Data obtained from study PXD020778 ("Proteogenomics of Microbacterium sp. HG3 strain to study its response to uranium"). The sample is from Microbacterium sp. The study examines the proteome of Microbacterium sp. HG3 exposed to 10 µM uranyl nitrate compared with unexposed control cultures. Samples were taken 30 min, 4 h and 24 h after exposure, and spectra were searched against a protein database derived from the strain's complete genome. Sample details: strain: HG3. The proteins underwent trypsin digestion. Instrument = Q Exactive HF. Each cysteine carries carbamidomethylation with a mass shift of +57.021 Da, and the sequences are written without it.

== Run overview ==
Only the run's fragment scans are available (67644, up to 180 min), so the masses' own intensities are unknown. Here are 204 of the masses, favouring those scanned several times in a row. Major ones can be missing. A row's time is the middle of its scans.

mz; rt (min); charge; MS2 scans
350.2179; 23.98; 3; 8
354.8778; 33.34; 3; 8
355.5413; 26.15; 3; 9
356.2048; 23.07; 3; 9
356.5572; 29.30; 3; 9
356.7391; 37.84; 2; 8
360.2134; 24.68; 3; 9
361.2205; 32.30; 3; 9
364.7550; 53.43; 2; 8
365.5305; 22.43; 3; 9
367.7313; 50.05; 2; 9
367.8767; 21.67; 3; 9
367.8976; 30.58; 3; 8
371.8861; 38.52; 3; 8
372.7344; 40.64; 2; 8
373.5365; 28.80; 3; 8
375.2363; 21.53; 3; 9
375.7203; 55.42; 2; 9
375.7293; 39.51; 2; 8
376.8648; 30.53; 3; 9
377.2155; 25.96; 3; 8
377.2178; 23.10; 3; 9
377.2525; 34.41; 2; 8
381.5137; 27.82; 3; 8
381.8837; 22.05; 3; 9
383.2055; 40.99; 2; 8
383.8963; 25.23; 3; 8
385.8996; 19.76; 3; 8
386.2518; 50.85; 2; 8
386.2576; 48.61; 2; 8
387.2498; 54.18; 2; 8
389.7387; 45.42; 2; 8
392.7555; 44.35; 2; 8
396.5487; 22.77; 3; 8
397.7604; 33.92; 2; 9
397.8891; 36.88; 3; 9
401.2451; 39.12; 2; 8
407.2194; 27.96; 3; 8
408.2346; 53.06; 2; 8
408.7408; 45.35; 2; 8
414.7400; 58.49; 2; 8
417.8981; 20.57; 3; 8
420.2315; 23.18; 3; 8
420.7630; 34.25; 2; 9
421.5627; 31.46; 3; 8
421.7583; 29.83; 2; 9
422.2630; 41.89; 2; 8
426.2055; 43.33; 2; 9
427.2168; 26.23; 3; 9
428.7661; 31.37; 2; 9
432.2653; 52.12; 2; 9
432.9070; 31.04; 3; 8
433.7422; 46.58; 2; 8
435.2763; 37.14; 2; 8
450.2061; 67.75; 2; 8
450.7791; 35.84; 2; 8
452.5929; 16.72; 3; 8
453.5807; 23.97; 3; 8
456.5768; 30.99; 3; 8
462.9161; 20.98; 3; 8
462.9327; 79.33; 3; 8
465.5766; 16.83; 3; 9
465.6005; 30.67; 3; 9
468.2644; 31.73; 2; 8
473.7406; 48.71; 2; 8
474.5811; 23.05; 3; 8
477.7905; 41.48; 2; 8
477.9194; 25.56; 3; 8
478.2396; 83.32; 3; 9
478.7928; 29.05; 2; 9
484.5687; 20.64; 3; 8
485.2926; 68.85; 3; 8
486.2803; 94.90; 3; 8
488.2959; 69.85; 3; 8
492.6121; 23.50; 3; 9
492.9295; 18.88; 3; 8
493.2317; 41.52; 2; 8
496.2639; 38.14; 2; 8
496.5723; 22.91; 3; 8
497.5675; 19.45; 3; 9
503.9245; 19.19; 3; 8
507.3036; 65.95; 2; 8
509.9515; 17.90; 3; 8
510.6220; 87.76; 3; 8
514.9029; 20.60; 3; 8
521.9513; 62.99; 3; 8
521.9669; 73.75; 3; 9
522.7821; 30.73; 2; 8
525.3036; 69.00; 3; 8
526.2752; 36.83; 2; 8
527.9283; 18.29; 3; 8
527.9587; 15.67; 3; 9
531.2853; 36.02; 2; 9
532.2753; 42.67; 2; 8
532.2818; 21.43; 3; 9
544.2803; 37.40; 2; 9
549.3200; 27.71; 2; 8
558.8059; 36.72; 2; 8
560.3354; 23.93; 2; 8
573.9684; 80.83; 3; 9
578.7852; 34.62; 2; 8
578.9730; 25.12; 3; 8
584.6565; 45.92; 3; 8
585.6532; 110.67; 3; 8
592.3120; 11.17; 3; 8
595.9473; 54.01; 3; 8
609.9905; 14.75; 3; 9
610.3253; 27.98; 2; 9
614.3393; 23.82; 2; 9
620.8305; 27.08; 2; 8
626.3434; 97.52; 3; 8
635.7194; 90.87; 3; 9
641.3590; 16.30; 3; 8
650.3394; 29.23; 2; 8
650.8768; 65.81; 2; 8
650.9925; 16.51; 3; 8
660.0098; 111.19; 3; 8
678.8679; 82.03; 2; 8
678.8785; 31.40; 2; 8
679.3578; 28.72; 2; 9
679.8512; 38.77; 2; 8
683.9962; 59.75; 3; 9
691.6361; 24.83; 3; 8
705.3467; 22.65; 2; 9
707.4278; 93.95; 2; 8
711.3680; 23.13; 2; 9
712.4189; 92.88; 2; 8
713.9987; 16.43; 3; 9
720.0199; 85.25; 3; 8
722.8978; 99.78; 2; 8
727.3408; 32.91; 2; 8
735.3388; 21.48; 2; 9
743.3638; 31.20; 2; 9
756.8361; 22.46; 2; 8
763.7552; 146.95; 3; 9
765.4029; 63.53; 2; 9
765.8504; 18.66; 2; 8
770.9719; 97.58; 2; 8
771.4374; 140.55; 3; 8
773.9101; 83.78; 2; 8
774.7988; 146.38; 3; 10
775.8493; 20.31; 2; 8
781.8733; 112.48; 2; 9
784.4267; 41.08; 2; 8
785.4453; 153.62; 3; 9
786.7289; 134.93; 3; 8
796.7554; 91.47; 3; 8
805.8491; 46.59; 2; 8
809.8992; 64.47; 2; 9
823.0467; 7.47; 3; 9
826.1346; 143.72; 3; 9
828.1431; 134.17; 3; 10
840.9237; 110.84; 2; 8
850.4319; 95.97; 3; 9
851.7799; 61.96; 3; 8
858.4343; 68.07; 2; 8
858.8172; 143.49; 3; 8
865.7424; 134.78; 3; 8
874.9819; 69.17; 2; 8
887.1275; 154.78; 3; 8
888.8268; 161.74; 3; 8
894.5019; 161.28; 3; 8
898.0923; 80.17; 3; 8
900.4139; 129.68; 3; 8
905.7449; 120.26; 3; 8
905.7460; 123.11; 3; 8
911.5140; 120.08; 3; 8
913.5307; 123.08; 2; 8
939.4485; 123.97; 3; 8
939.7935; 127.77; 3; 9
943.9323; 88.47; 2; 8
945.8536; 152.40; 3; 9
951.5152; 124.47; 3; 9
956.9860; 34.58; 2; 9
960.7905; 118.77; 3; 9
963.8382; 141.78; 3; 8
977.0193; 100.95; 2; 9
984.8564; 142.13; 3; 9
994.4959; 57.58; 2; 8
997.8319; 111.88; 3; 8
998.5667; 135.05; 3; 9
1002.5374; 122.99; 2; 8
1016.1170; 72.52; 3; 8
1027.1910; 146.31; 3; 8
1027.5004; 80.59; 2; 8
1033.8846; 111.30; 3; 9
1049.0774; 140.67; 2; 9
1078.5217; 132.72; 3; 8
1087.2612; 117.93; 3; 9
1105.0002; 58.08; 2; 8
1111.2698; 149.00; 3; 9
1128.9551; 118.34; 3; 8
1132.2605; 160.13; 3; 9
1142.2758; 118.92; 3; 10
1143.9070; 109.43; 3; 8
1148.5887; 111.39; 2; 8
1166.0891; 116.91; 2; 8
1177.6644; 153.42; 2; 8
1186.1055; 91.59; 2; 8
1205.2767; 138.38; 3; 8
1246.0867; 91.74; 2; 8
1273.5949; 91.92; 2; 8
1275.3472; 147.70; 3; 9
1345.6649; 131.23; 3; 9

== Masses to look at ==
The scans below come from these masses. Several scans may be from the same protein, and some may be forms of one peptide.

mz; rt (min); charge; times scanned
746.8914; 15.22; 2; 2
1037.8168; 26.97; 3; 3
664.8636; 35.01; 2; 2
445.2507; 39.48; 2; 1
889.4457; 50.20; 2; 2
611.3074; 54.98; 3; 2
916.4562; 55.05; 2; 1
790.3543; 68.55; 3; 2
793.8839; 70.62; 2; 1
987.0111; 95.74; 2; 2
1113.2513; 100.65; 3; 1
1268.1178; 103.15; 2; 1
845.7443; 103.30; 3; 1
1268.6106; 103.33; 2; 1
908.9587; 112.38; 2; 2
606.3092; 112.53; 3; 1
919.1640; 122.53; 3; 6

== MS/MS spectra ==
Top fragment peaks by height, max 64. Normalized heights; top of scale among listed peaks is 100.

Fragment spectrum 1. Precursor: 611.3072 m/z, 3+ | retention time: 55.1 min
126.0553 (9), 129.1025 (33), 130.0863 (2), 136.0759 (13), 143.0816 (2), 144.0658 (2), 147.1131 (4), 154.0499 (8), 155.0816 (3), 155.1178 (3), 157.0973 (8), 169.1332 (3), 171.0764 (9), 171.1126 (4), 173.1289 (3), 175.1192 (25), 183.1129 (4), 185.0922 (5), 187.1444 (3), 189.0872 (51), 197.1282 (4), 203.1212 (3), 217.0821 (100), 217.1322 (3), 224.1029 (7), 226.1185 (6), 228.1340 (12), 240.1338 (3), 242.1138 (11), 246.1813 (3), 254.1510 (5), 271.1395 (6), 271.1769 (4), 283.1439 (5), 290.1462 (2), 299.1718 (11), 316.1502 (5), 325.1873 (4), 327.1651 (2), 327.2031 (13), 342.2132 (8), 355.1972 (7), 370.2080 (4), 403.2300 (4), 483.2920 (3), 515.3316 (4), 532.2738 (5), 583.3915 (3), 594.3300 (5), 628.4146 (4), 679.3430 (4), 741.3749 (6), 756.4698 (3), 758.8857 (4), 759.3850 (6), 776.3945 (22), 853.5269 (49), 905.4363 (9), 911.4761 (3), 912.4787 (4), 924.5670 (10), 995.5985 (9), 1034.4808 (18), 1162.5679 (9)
Assigned peaks: 157.0973 is PS-CO internal; 169.1332 is VP-CO internal; 171.1126 is GL internal; 175.1192 is y1; 185.0922 is PS internal; 189.0872 is a2; 197.1282 is VP internal; 217.0821 is b2; 224.1029 is PSG-H2O internal; 242.1138 is PSG internal; 290.1462 is y2; 316.1502 is b3; 355.1972 is PSGL internal; 403.2300 is y3; 483.2920 is PSGLK internal; 532.2738 is y4; 679.3430 is y5; 758.8857 is y13++; 759.3850 is y13++ iso1; 776.3945 is y6; 905.4363 is y7; 1034.4808 is y8; 1162.5679 is y9
Best hit: SEVPSGLKEEPFELDR
ID confidence: very strong
Runners-up: none

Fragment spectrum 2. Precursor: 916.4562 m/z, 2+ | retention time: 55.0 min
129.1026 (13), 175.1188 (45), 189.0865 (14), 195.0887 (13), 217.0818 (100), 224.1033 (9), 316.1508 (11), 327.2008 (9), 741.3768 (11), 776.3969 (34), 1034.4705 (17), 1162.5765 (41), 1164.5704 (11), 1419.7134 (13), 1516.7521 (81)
The same neutral mass as scan 1, in a different charge state and at about the same time. The peaks in common include scan 1's b2, b3, y1, y6, y8 and y9.
Assigned peaks: 175.1188 is y1; 189.0865 is a2; 217.0818 is b2; 316.1508 is b3; 776.3969 is y6; 1034.4705 is y8; 1162.5765 is y9; 1419.7134 is y12; 1516.7521 is y13
Best hit: SEVPSGLKEEPFELDR
ID confidence: strong
Runners-up: none

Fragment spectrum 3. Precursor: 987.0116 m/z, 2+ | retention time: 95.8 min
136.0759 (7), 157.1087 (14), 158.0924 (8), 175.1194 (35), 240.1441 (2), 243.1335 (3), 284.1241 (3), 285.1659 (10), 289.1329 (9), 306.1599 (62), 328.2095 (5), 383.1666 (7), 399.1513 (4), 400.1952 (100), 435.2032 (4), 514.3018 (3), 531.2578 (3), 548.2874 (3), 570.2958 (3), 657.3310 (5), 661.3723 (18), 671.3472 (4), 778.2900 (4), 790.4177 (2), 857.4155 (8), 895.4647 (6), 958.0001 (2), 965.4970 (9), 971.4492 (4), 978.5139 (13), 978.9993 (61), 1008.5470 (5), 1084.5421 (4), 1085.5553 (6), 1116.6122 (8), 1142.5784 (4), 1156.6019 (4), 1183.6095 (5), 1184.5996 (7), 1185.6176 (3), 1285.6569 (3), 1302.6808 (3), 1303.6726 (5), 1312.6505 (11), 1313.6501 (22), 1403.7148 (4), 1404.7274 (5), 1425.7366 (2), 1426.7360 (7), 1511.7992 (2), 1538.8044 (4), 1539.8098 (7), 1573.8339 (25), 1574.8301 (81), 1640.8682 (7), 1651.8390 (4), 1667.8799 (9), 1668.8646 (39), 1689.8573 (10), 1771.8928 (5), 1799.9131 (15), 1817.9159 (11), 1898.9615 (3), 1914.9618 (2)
Assigned peaks: 157.1087 is y1-H2O; 158.0924 is y1-NH3; 175.1194 is y1; 243.1335 is EL internal; 285.1659 is b2; 289.1329 is y2-NH3; 306.1599 is y2; 383.1666 is b3-NH3; 400.1952 is b3; 435.2032 is y3; 531.2578 is y4-NH3; 548.2874 is y4; 570.2958 is b5; 661.3723 is y5; 671.3472 is b6; 790.4177 is y6; 857.4155 is b8; 971.4492 is b9; 1084.5421 is b10; 1116.6122 is y9; 1183.6095 is b11; 1285.6569 is y11-NH3; 1302.6808 is y11; 1312.6505 is b12; 1403.7148 is y12; 1404.7274 is y12 iso1; 1425.7366 is b13; 1538.8044 is b14; 1573.8339 is y14; 1667.8799 is b15
Best hit: RQDGLTGENLVELLEMR
ID confidence: very strong
Runners-up: none
From: 30S ribosomal protein S4 (rpsD, A0ACD4BAF8, Microbacterium maritypicum)

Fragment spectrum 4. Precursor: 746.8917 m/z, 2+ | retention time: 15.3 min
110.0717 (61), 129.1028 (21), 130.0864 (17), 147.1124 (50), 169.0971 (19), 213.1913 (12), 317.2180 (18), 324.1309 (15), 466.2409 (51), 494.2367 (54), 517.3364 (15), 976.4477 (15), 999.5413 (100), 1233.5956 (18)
Assigned peaks: 110.0717 is immonium H; 129.1028 is y1-H2O; 130.0864 is y1-NH3; 147.1124 is y1; 317.2180 is y3; 324.1309 is GEH internal; 466.2409 is a5; 494.2367 is b5; 517.3364 is y5; 976.4477 is b10; 999.5413 is y10; 1233.5956 is b13
Best hit: AVGEHPQAADTVGIK
ID confidence: strong
Runners-up: none
From: ABC transporter permease (DC432_00250, A0A2T7WXK9, Microbacterium testaceum)

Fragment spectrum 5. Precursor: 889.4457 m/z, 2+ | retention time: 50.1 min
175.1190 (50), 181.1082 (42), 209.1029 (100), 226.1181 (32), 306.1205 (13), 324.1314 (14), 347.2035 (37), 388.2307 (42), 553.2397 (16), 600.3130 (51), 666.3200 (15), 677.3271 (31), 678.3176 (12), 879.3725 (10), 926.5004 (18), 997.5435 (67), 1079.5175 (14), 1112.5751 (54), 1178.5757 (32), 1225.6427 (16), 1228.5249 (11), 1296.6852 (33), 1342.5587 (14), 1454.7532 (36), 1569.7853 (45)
Assigned peaks: 175.1190 is y1; 181.1082 is a2; 209.1029 is b2; 306.1205 is b3-H2O; 324.1314 is b3; 388.2307 is y3; 553.2397 is b6; 600.3130 is y5; 666.3200 is b7; 926.5004 is y9; 997.5435 is y10; 1079.5175 is b12; 1112.5751 is y11; 1178.5757 is b13; 1225.6427 is y12; 1296.6852 is y13; 1454.7532 is y15; 1569.7853 is y16
Best hit: HADGTAIDAGGLVPDVNR
ID confidence: very strong
Runners-up: none
From: SDR family NAD(P)-dependent oxidoreductase (F6W70_11060, A0AAD3X088, Microbacterium maritypicum)

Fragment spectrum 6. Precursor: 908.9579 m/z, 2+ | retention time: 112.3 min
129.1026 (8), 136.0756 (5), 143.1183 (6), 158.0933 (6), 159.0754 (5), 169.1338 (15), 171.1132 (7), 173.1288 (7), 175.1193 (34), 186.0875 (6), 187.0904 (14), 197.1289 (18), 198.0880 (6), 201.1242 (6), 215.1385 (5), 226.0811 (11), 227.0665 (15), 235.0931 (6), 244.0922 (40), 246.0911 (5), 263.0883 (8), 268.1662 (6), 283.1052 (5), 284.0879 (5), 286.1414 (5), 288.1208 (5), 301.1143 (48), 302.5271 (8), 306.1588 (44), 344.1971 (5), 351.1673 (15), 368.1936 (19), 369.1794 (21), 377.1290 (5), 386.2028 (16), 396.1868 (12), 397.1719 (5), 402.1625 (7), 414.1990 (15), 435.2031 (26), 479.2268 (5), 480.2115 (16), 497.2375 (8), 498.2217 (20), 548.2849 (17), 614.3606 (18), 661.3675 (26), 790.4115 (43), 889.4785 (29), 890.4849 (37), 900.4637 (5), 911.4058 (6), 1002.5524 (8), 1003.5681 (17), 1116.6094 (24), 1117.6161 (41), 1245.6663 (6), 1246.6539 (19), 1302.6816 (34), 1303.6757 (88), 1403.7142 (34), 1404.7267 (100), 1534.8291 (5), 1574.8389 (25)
Against scan 3, this peptide measures about 156.11 Da lighter. The peaks in common include scan 3's y2, y3, y4, y5, y6, y9, y11 and y12. Shifted by that mass: that scan's b3 to 244.0922 (b2 here), b5 to 414.1990 (b4 here).
Assigned peaks: 143.1183 is GL-CO internal; 158.0933 is y1-NH3; 159.0754 is TG internal; 171.1132 is GL internal; 175.1193 is y1; 197.1289 is LT-H2O internal; 215.1385 is LT internal; 226.0811 is b2-H2O; 227.0665 is b2-NH3; 244.0922 is b2; 283.1052 is b3-H2O; 284.0879 is b3-NH3; 286.1414 is DGL internal; 288.1208 is TGE internal; 301.1143 is b3; 306.1588 is y2; 386.2028 is a4; 396.1868 is b4-H2O; 397.1719 is b4-NH3; 402.1625 is TGEN internal; 414.1990 is b4; 435.2031 is y3; 497.2375 is b5-H2O; 498.2217 is b5-NH3; 548.2849 is y4; 661.3675 is y5; 790.4115 is y6; 889.4785 is y7; 911.4058 is b9-NH3; 1002.5524 is y8; 1116.6094 is y9; 1245.6663 is y10; 1302.6816 is y11; 1403.7142 is y12
Best hit: QDGLTGENLVELLEMR
ID confidence: very strong
Runners-up: none
From: 30S ribosomal protein S4 (rpsD, A0ACD4BAF8, Microbacterium maritypicum)

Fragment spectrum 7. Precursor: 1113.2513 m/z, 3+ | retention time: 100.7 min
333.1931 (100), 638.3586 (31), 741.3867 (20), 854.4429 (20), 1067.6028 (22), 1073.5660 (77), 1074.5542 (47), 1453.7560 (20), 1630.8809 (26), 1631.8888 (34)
Assigned peaks: 333.1931 is y2; 638.3586 is b6; 1073.5660 is y10; 1453.7560 is b14; 1630.8809 is y15; 1631.8888 is y15 iso1
Best hit: RGVPIDIVTDQTSAHDPLAYLPLGTSVADWK via the M+2 peak
ID confidence: weak
Runners-up: none

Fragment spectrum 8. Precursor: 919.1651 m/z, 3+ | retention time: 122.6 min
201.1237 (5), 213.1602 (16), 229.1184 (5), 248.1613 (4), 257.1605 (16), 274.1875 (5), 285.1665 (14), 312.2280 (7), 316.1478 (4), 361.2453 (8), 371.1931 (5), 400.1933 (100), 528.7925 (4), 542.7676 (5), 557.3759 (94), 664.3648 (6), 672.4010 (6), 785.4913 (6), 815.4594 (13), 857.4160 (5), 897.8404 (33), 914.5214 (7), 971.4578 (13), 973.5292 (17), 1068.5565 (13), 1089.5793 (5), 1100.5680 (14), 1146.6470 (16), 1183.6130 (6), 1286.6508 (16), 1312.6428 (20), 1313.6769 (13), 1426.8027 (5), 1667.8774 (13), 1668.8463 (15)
Compared with scan 3, the neutral mass is about 782.46 Da heavier. Shared peaks include scan 3's b2, b3, b8, b9, b11, b12 and b15.
Assigned peaks: 201.1237 is VE-CO internal; 213.1602 is LV internal; 229.1184 is VE internal; 257.1605 is y2-NH3; 274.1875 is y2; 285.1665 is b2; 312.2280 is LVV internal; 400.1933 is b3; 542.7676 is b10++; 557.3759 is y5; 672.4010 is y6; 785.4913 is y7; 857.4160 is b8; 971.4578 is b9; 1183.6130 is b11; 1312.6428 is b12; 1426.8027 is y12-NH3; 1667.8774 is b15
Best hit: RQDGLTGENLVELLEM[+15.9949]RLDALVVR
ID confidence: very strong
Runners-up: none
From: 30S ribosomal protein S4 (rpsD, A0ACD4BAF8, Microbacterium maritypicum)

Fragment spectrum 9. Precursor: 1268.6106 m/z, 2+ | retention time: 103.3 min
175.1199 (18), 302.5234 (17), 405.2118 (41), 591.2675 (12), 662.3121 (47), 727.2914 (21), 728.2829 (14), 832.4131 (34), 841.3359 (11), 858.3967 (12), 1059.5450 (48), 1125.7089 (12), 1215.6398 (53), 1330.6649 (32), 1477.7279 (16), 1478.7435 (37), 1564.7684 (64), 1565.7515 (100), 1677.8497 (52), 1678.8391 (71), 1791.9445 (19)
Assigned peaks: 175.1199 is y1; 405.2118 is y3; 591.2675 is y5; 662.3121 is y6; 727.2914 is b7-H2O; 728.2829 is b7-NH3; 832.4131 is y8; 858.3967 is b8; 1059.5450 is y10; 1215.6398 is y12; 1330.6649 is y13; 1477.7279 is y14; 1478.7435 is y14 iso1; 1564.7684 is y15; 1677.8497 is y16; 1678.8391 is y16 iso1
Best hit: LSENGDEILSFDGVNLGIAADTER via the M+1 peak
ID confidence: moderate
Runners-up: LSEN[+0.9840]GDEILSFDGVNLGIAADTER (very weak)
Deamidation and a 13C precursor both add about 1 Da.

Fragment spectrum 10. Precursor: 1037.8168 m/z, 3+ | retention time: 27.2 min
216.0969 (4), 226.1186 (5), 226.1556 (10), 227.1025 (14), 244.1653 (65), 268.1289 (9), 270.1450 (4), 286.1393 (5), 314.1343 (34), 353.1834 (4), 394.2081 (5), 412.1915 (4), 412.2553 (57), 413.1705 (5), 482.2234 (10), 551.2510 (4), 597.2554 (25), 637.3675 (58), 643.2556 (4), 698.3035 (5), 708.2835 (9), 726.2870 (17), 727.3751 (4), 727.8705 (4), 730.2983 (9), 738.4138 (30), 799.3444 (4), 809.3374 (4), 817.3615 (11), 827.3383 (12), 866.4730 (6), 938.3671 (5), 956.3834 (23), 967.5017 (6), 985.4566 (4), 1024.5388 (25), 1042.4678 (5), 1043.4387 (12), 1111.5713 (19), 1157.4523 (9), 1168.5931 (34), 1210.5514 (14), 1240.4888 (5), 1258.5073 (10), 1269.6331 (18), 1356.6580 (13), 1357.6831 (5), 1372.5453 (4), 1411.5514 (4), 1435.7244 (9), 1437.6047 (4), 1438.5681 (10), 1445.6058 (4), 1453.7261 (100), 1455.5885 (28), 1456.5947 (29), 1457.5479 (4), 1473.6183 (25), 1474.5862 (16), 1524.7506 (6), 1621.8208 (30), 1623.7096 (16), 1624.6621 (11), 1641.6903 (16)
Assigned peaks: none
Best hit: no confident match

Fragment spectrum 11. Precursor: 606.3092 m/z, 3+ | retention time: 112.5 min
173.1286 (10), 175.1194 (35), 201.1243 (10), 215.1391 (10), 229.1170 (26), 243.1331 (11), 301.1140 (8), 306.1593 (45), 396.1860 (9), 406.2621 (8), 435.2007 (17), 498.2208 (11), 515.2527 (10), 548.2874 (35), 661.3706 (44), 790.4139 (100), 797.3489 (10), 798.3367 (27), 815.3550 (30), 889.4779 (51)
The same neutral mass as scan 6, at another charge and at about the same time. Shared peaks include scan 6's b3, y1, y2, y3, y4, y5, y6 and y7.
Assigned peaks: 175.1194 is y1; 201.1243 is VE-CO internal; 215.1391 is LT internal; 229.1170 is VE internal; 243.1331 is EL internal; 301.1140 is b3; 306.1593 is y2; 396.1860 is b4-H2O; 435.2007 is y3; 498.2208 is b5-NH3; 548.2874 is y4; 661.3706 is y5; 790.4139 is y6; 797.3489 is b8-H2O; 815.3550 is b8; 889.4779 is y7
Best hit: QDGLTGENLVELLEMR
ID confidence: very strong
Runners-up: none
From: 30S ribosomal protein S4 (rpsD, A0ACD4BAF8, Microbacterium maritypicum)

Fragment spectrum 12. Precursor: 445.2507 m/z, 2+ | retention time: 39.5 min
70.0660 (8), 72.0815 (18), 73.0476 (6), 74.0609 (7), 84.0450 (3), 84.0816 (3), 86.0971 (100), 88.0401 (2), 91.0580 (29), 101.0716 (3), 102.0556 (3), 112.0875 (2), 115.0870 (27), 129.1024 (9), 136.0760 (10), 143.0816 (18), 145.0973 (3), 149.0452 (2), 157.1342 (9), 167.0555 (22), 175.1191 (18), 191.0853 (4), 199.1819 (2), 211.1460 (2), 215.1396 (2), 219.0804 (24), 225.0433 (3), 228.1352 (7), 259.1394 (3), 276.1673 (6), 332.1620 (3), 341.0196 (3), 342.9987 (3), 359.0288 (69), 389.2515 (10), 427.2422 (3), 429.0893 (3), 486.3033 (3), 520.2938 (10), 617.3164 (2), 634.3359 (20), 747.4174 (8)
Assigned peaks: 74.0609 is immonium T; 86.0971 is immonium L/I; 112.0875 is immonium R-NH3; 115.0870 is a2; 143.0816 is b2; 175.1191 is y1; 215.1396 is LT internal; 228.1352 is LN internal; 259.1394 is y2-NH3; 276.1673 is y2; 389.2515 is y3; 520.2938 is y4; 634.3359 is y5; 747.4174 is y6
Best hit: AALNMLTR
ID confidence: very strong
Runners-up: none
From: SDR family NAD(P)-dependent oxidoreductase (F6W70_11060, A0AAD3X088, Microbacterium maritypicum)

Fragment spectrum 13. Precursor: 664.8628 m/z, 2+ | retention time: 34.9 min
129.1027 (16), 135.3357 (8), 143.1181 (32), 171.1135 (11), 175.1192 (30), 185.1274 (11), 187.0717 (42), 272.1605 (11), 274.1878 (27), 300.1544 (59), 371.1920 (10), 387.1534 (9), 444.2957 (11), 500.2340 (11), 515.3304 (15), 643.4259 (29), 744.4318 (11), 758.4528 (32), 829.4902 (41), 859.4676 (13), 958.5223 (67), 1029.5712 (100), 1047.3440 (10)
Assigned peaks: 143.1181 is AV-CO internal; 171.1135 is AV internal; 175.1192 is y1; 185.1274 is AI internal; 187.0717 is b2; 272.1605 is a3; 300.1544 is b3; 371.1920 is b4; 387.1534 is AEAD internal; 444.2957 is y4; 500.2340 is b5; 515.3304 is y5; 643.4259 is y6; 758.4528 is y7; 829.4902 is y8; 1029.5712 is y10
Best hit: DAIAEADKAVVAR
ID confidence: very strong
Runners-up: none
From: SDR family NAD(P)-dependent oxidoreductase (F6W70_11060, A0AAD3X088, Microbacterium maritypicum)

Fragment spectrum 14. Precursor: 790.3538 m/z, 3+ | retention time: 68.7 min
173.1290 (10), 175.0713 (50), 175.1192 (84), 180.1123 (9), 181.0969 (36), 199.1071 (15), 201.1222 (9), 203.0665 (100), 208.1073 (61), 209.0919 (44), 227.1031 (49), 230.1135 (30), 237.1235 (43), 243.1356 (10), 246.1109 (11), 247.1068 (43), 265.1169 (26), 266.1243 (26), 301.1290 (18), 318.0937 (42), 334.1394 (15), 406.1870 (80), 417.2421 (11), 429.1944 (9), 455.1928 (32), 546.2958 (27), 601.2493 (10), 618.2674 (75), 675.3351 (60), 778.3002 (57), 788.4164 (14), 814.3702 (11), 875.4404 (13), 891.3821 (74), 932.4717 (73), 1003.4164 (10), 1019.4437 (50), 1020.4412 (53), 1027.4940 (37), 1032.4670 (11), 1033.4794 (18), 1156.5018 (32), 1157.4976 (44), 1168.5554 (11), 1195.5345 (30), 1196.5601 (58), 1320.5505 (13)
Assigned peaks: 175.1192 is y1; 208.1073 is b2-H2O; 209.0919 is b2-NH3; 334.1394 is DAF internal; 406.1870 is y3; 618.2674 is y5; 778.3002 is y6; 814.3702 is b7-H2O; 891.3821 is y7; 1019.4437 is y8; 1020.4412 is y8 iso1; 1156.5018 is y9; 1157.4976 is y9 iso1; 1195.5345 is b10-H2O
Best hit: QPYTQVDAFYHQLCPDCAR
ID confidence: strong
Runners-up: none
From: SDR family NAD(P)-dependent oxidoreductase (F6W70_11060, A0AAD3X088, Microbacterium maritypicum)

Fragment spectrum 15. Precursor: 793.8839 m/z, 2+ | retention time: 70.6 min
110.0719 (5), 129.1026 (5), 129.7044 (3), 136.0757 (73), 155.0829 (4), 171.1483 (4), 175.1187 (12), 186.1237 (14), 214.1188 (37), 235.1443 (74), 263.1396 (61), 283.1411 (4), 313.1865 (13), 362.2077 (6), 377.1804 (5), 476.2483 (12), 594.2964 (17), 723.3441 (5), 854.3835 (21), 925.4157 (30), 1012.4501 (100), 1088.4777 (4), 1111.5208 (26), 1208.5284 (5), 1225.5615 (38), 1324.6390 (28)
Assigned peaks: 136.0757 is immonium Y; 175.1187 is y1; 186.1237 is VN-CO internal; 214.1188 is VN internal; 235.1443 is a2; 263.1396 is b2; 313.1865 is VVN internal; 362.2077 is b3; 476.2483 is b4; 594.2964 is y5; 723.3441 is y6; 854.3835 is y7; 925.4157 is y8; 1012.4501 is y9; 1111.5208 is y10; 1208.5284 is y11-NH3; 1225.5615 is y11; 1324.6390 is y12
Best hit: YVVNVSAMEGQFSR
ID confidence: very strong
Runners-up: none
From: SDR family NAD(P)-dependent oxidoreductase (F6W70_11060, A0AAD3X088, Microbacterium maritypicum)

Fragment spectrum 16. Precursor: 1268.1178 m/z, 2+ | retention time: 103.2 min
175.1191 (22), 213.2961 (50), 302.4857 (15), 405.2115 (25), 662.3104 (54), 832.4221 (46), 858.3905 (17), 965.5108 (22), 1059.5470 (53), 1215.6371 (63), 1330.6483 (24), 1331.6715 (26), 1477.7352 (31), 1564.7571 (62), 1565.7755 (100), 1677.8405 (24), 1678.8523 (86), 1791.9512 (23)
Assigned peaks: 175.1191 is y1; 405.2115 is y3; 662.3104 is y6; 832.4221 is y8; 858.3905 is b8; 1059.5470 is y10; 1215.6371 is y12; 1330.6483 is y13; 1477.7352 is y14; 1564.7571 is y15; 1677.8405 is y16
Best hit: LSENGDEILSFDGVNLGIAADTER
ID confidence: strong
Runners-up: none

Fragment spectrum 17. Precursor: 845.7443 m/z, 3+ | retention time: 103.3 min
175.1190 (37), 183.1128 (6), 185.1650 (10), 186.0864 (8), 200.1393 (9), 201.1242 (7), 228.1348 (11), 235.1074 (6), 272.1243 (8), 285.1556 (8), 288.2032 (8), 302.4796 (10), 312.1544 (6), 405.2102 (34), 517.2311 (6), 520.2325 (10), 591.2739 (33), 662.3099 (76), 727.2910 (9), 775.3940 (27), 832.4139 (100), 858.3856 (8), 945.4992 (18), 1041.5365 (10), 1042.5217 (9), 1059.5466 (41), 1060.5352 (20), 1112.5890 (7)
Same neutral mass as scan 16, in a different charge state and at about the same time. The peaks in common include that scan's b8, y1, y3, y6, y8 and y10.
Assigned peaks: 175.1190 is y1; 183.1128 is b2-H2O; 200.1393 is NL-CO internal; 201.1242 is b2; 228.1348 is NL internal; 235.1074 is SF internal; 272.1243 is DGV internal; 285.1556 is NLG internal; 312.1544 is b3-H2O; 405.2102 is y3; 520.2325 is y4; 591.2739 is y5; 662.3099 is y6; 727.2910 is b7-H2O; 775.3940 is y7; 832.4139 is y8; 858.3856 is b8; 945.4992 is y9; 1041.5365 is y10-H2O; 1042.5217 is y10-NH3; 1059.5466 is y10
Best hit: LSENGDEILSFDGVNLGIAADTER
ID confidence: strong
Runners-up: none

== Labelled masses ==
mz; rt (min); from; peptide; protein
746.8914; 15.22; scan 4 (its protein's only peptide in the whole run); AVGEHPQAADTVGIK; ABC transporter permease (A0A2T7WXK9) (rests on one peptide)
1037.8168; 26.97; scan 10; unknown; -
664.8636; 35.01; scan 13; DAIAEADKAVVAR; SDR family NAD(P)-dependent oxidoreductase (A0AAD3X088)
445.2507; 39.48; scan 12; AALNMLTR; SDR family NAD(P)-dependent oxidoreductase (A0AAD3X088)
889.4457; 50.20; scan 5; HADGTAIDAGGLVPDVNR; SDR family NAD(P)-dependent oxidoreductase (A0AAD3X088)
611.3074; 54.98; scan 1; SEVPSGLKEEPFELDR; -
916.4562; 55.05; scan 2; SEVPSGLKEEPFELDR; -
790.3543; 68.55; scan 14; QPYTQVDAFYHQLCPDCAR; SDR family NAD(P)-dependent oxidoreductase (A0AAD3X088)
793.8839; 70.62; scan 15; YVVNVSAMEGQFSR; SDR family NAD(P)-dependent oxidoreductase (A0AAD3X088)
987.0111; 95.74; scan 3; RQDGLTGENLVELLEMR; rpsD
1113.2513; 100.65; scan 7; RGVPIDIVTDQTSAHDPLAYLPLGTSVADWK via the M+2 peak (uncertain); -
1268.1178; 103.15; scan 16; LSENGDEILSFDGVNLGIAADTER; -
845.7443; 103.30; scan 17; LSENGDEILSFDGVNLGIAADTER; -
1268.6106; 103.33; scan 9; LSENGDEILSFDGVNLGIAADTER via the M+1 peak (uncertain); -
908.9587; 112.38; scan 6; QDGLTGENLVELLEMR; rpsD
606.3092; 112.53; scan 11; QDGLTGENLVELLEMR; rpsD
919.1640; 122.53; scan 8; RQDGLTGENLVELLEM[+15.9949]RLDALVVR; rpsD

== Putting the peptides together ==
- Scans 3, 6, 8 and 11: 3 peptides of 30S ribosomal protein S4 (rpsD, A0ACD4BAF8, Microbacterium maritypicum). These scans cover residues 80-103 of its 209 residues.
- Scans 5, 12, 13, 14 and 15: 5 peptides of SDR family NAD(P)-dependent oxidoreductase (F6W70_11060, A0AAD3X088, Microbacterium maritypicum). These scans cover residues 65-77, 119-137, 329-346, 393-406 and 421-428 of its 506 residues.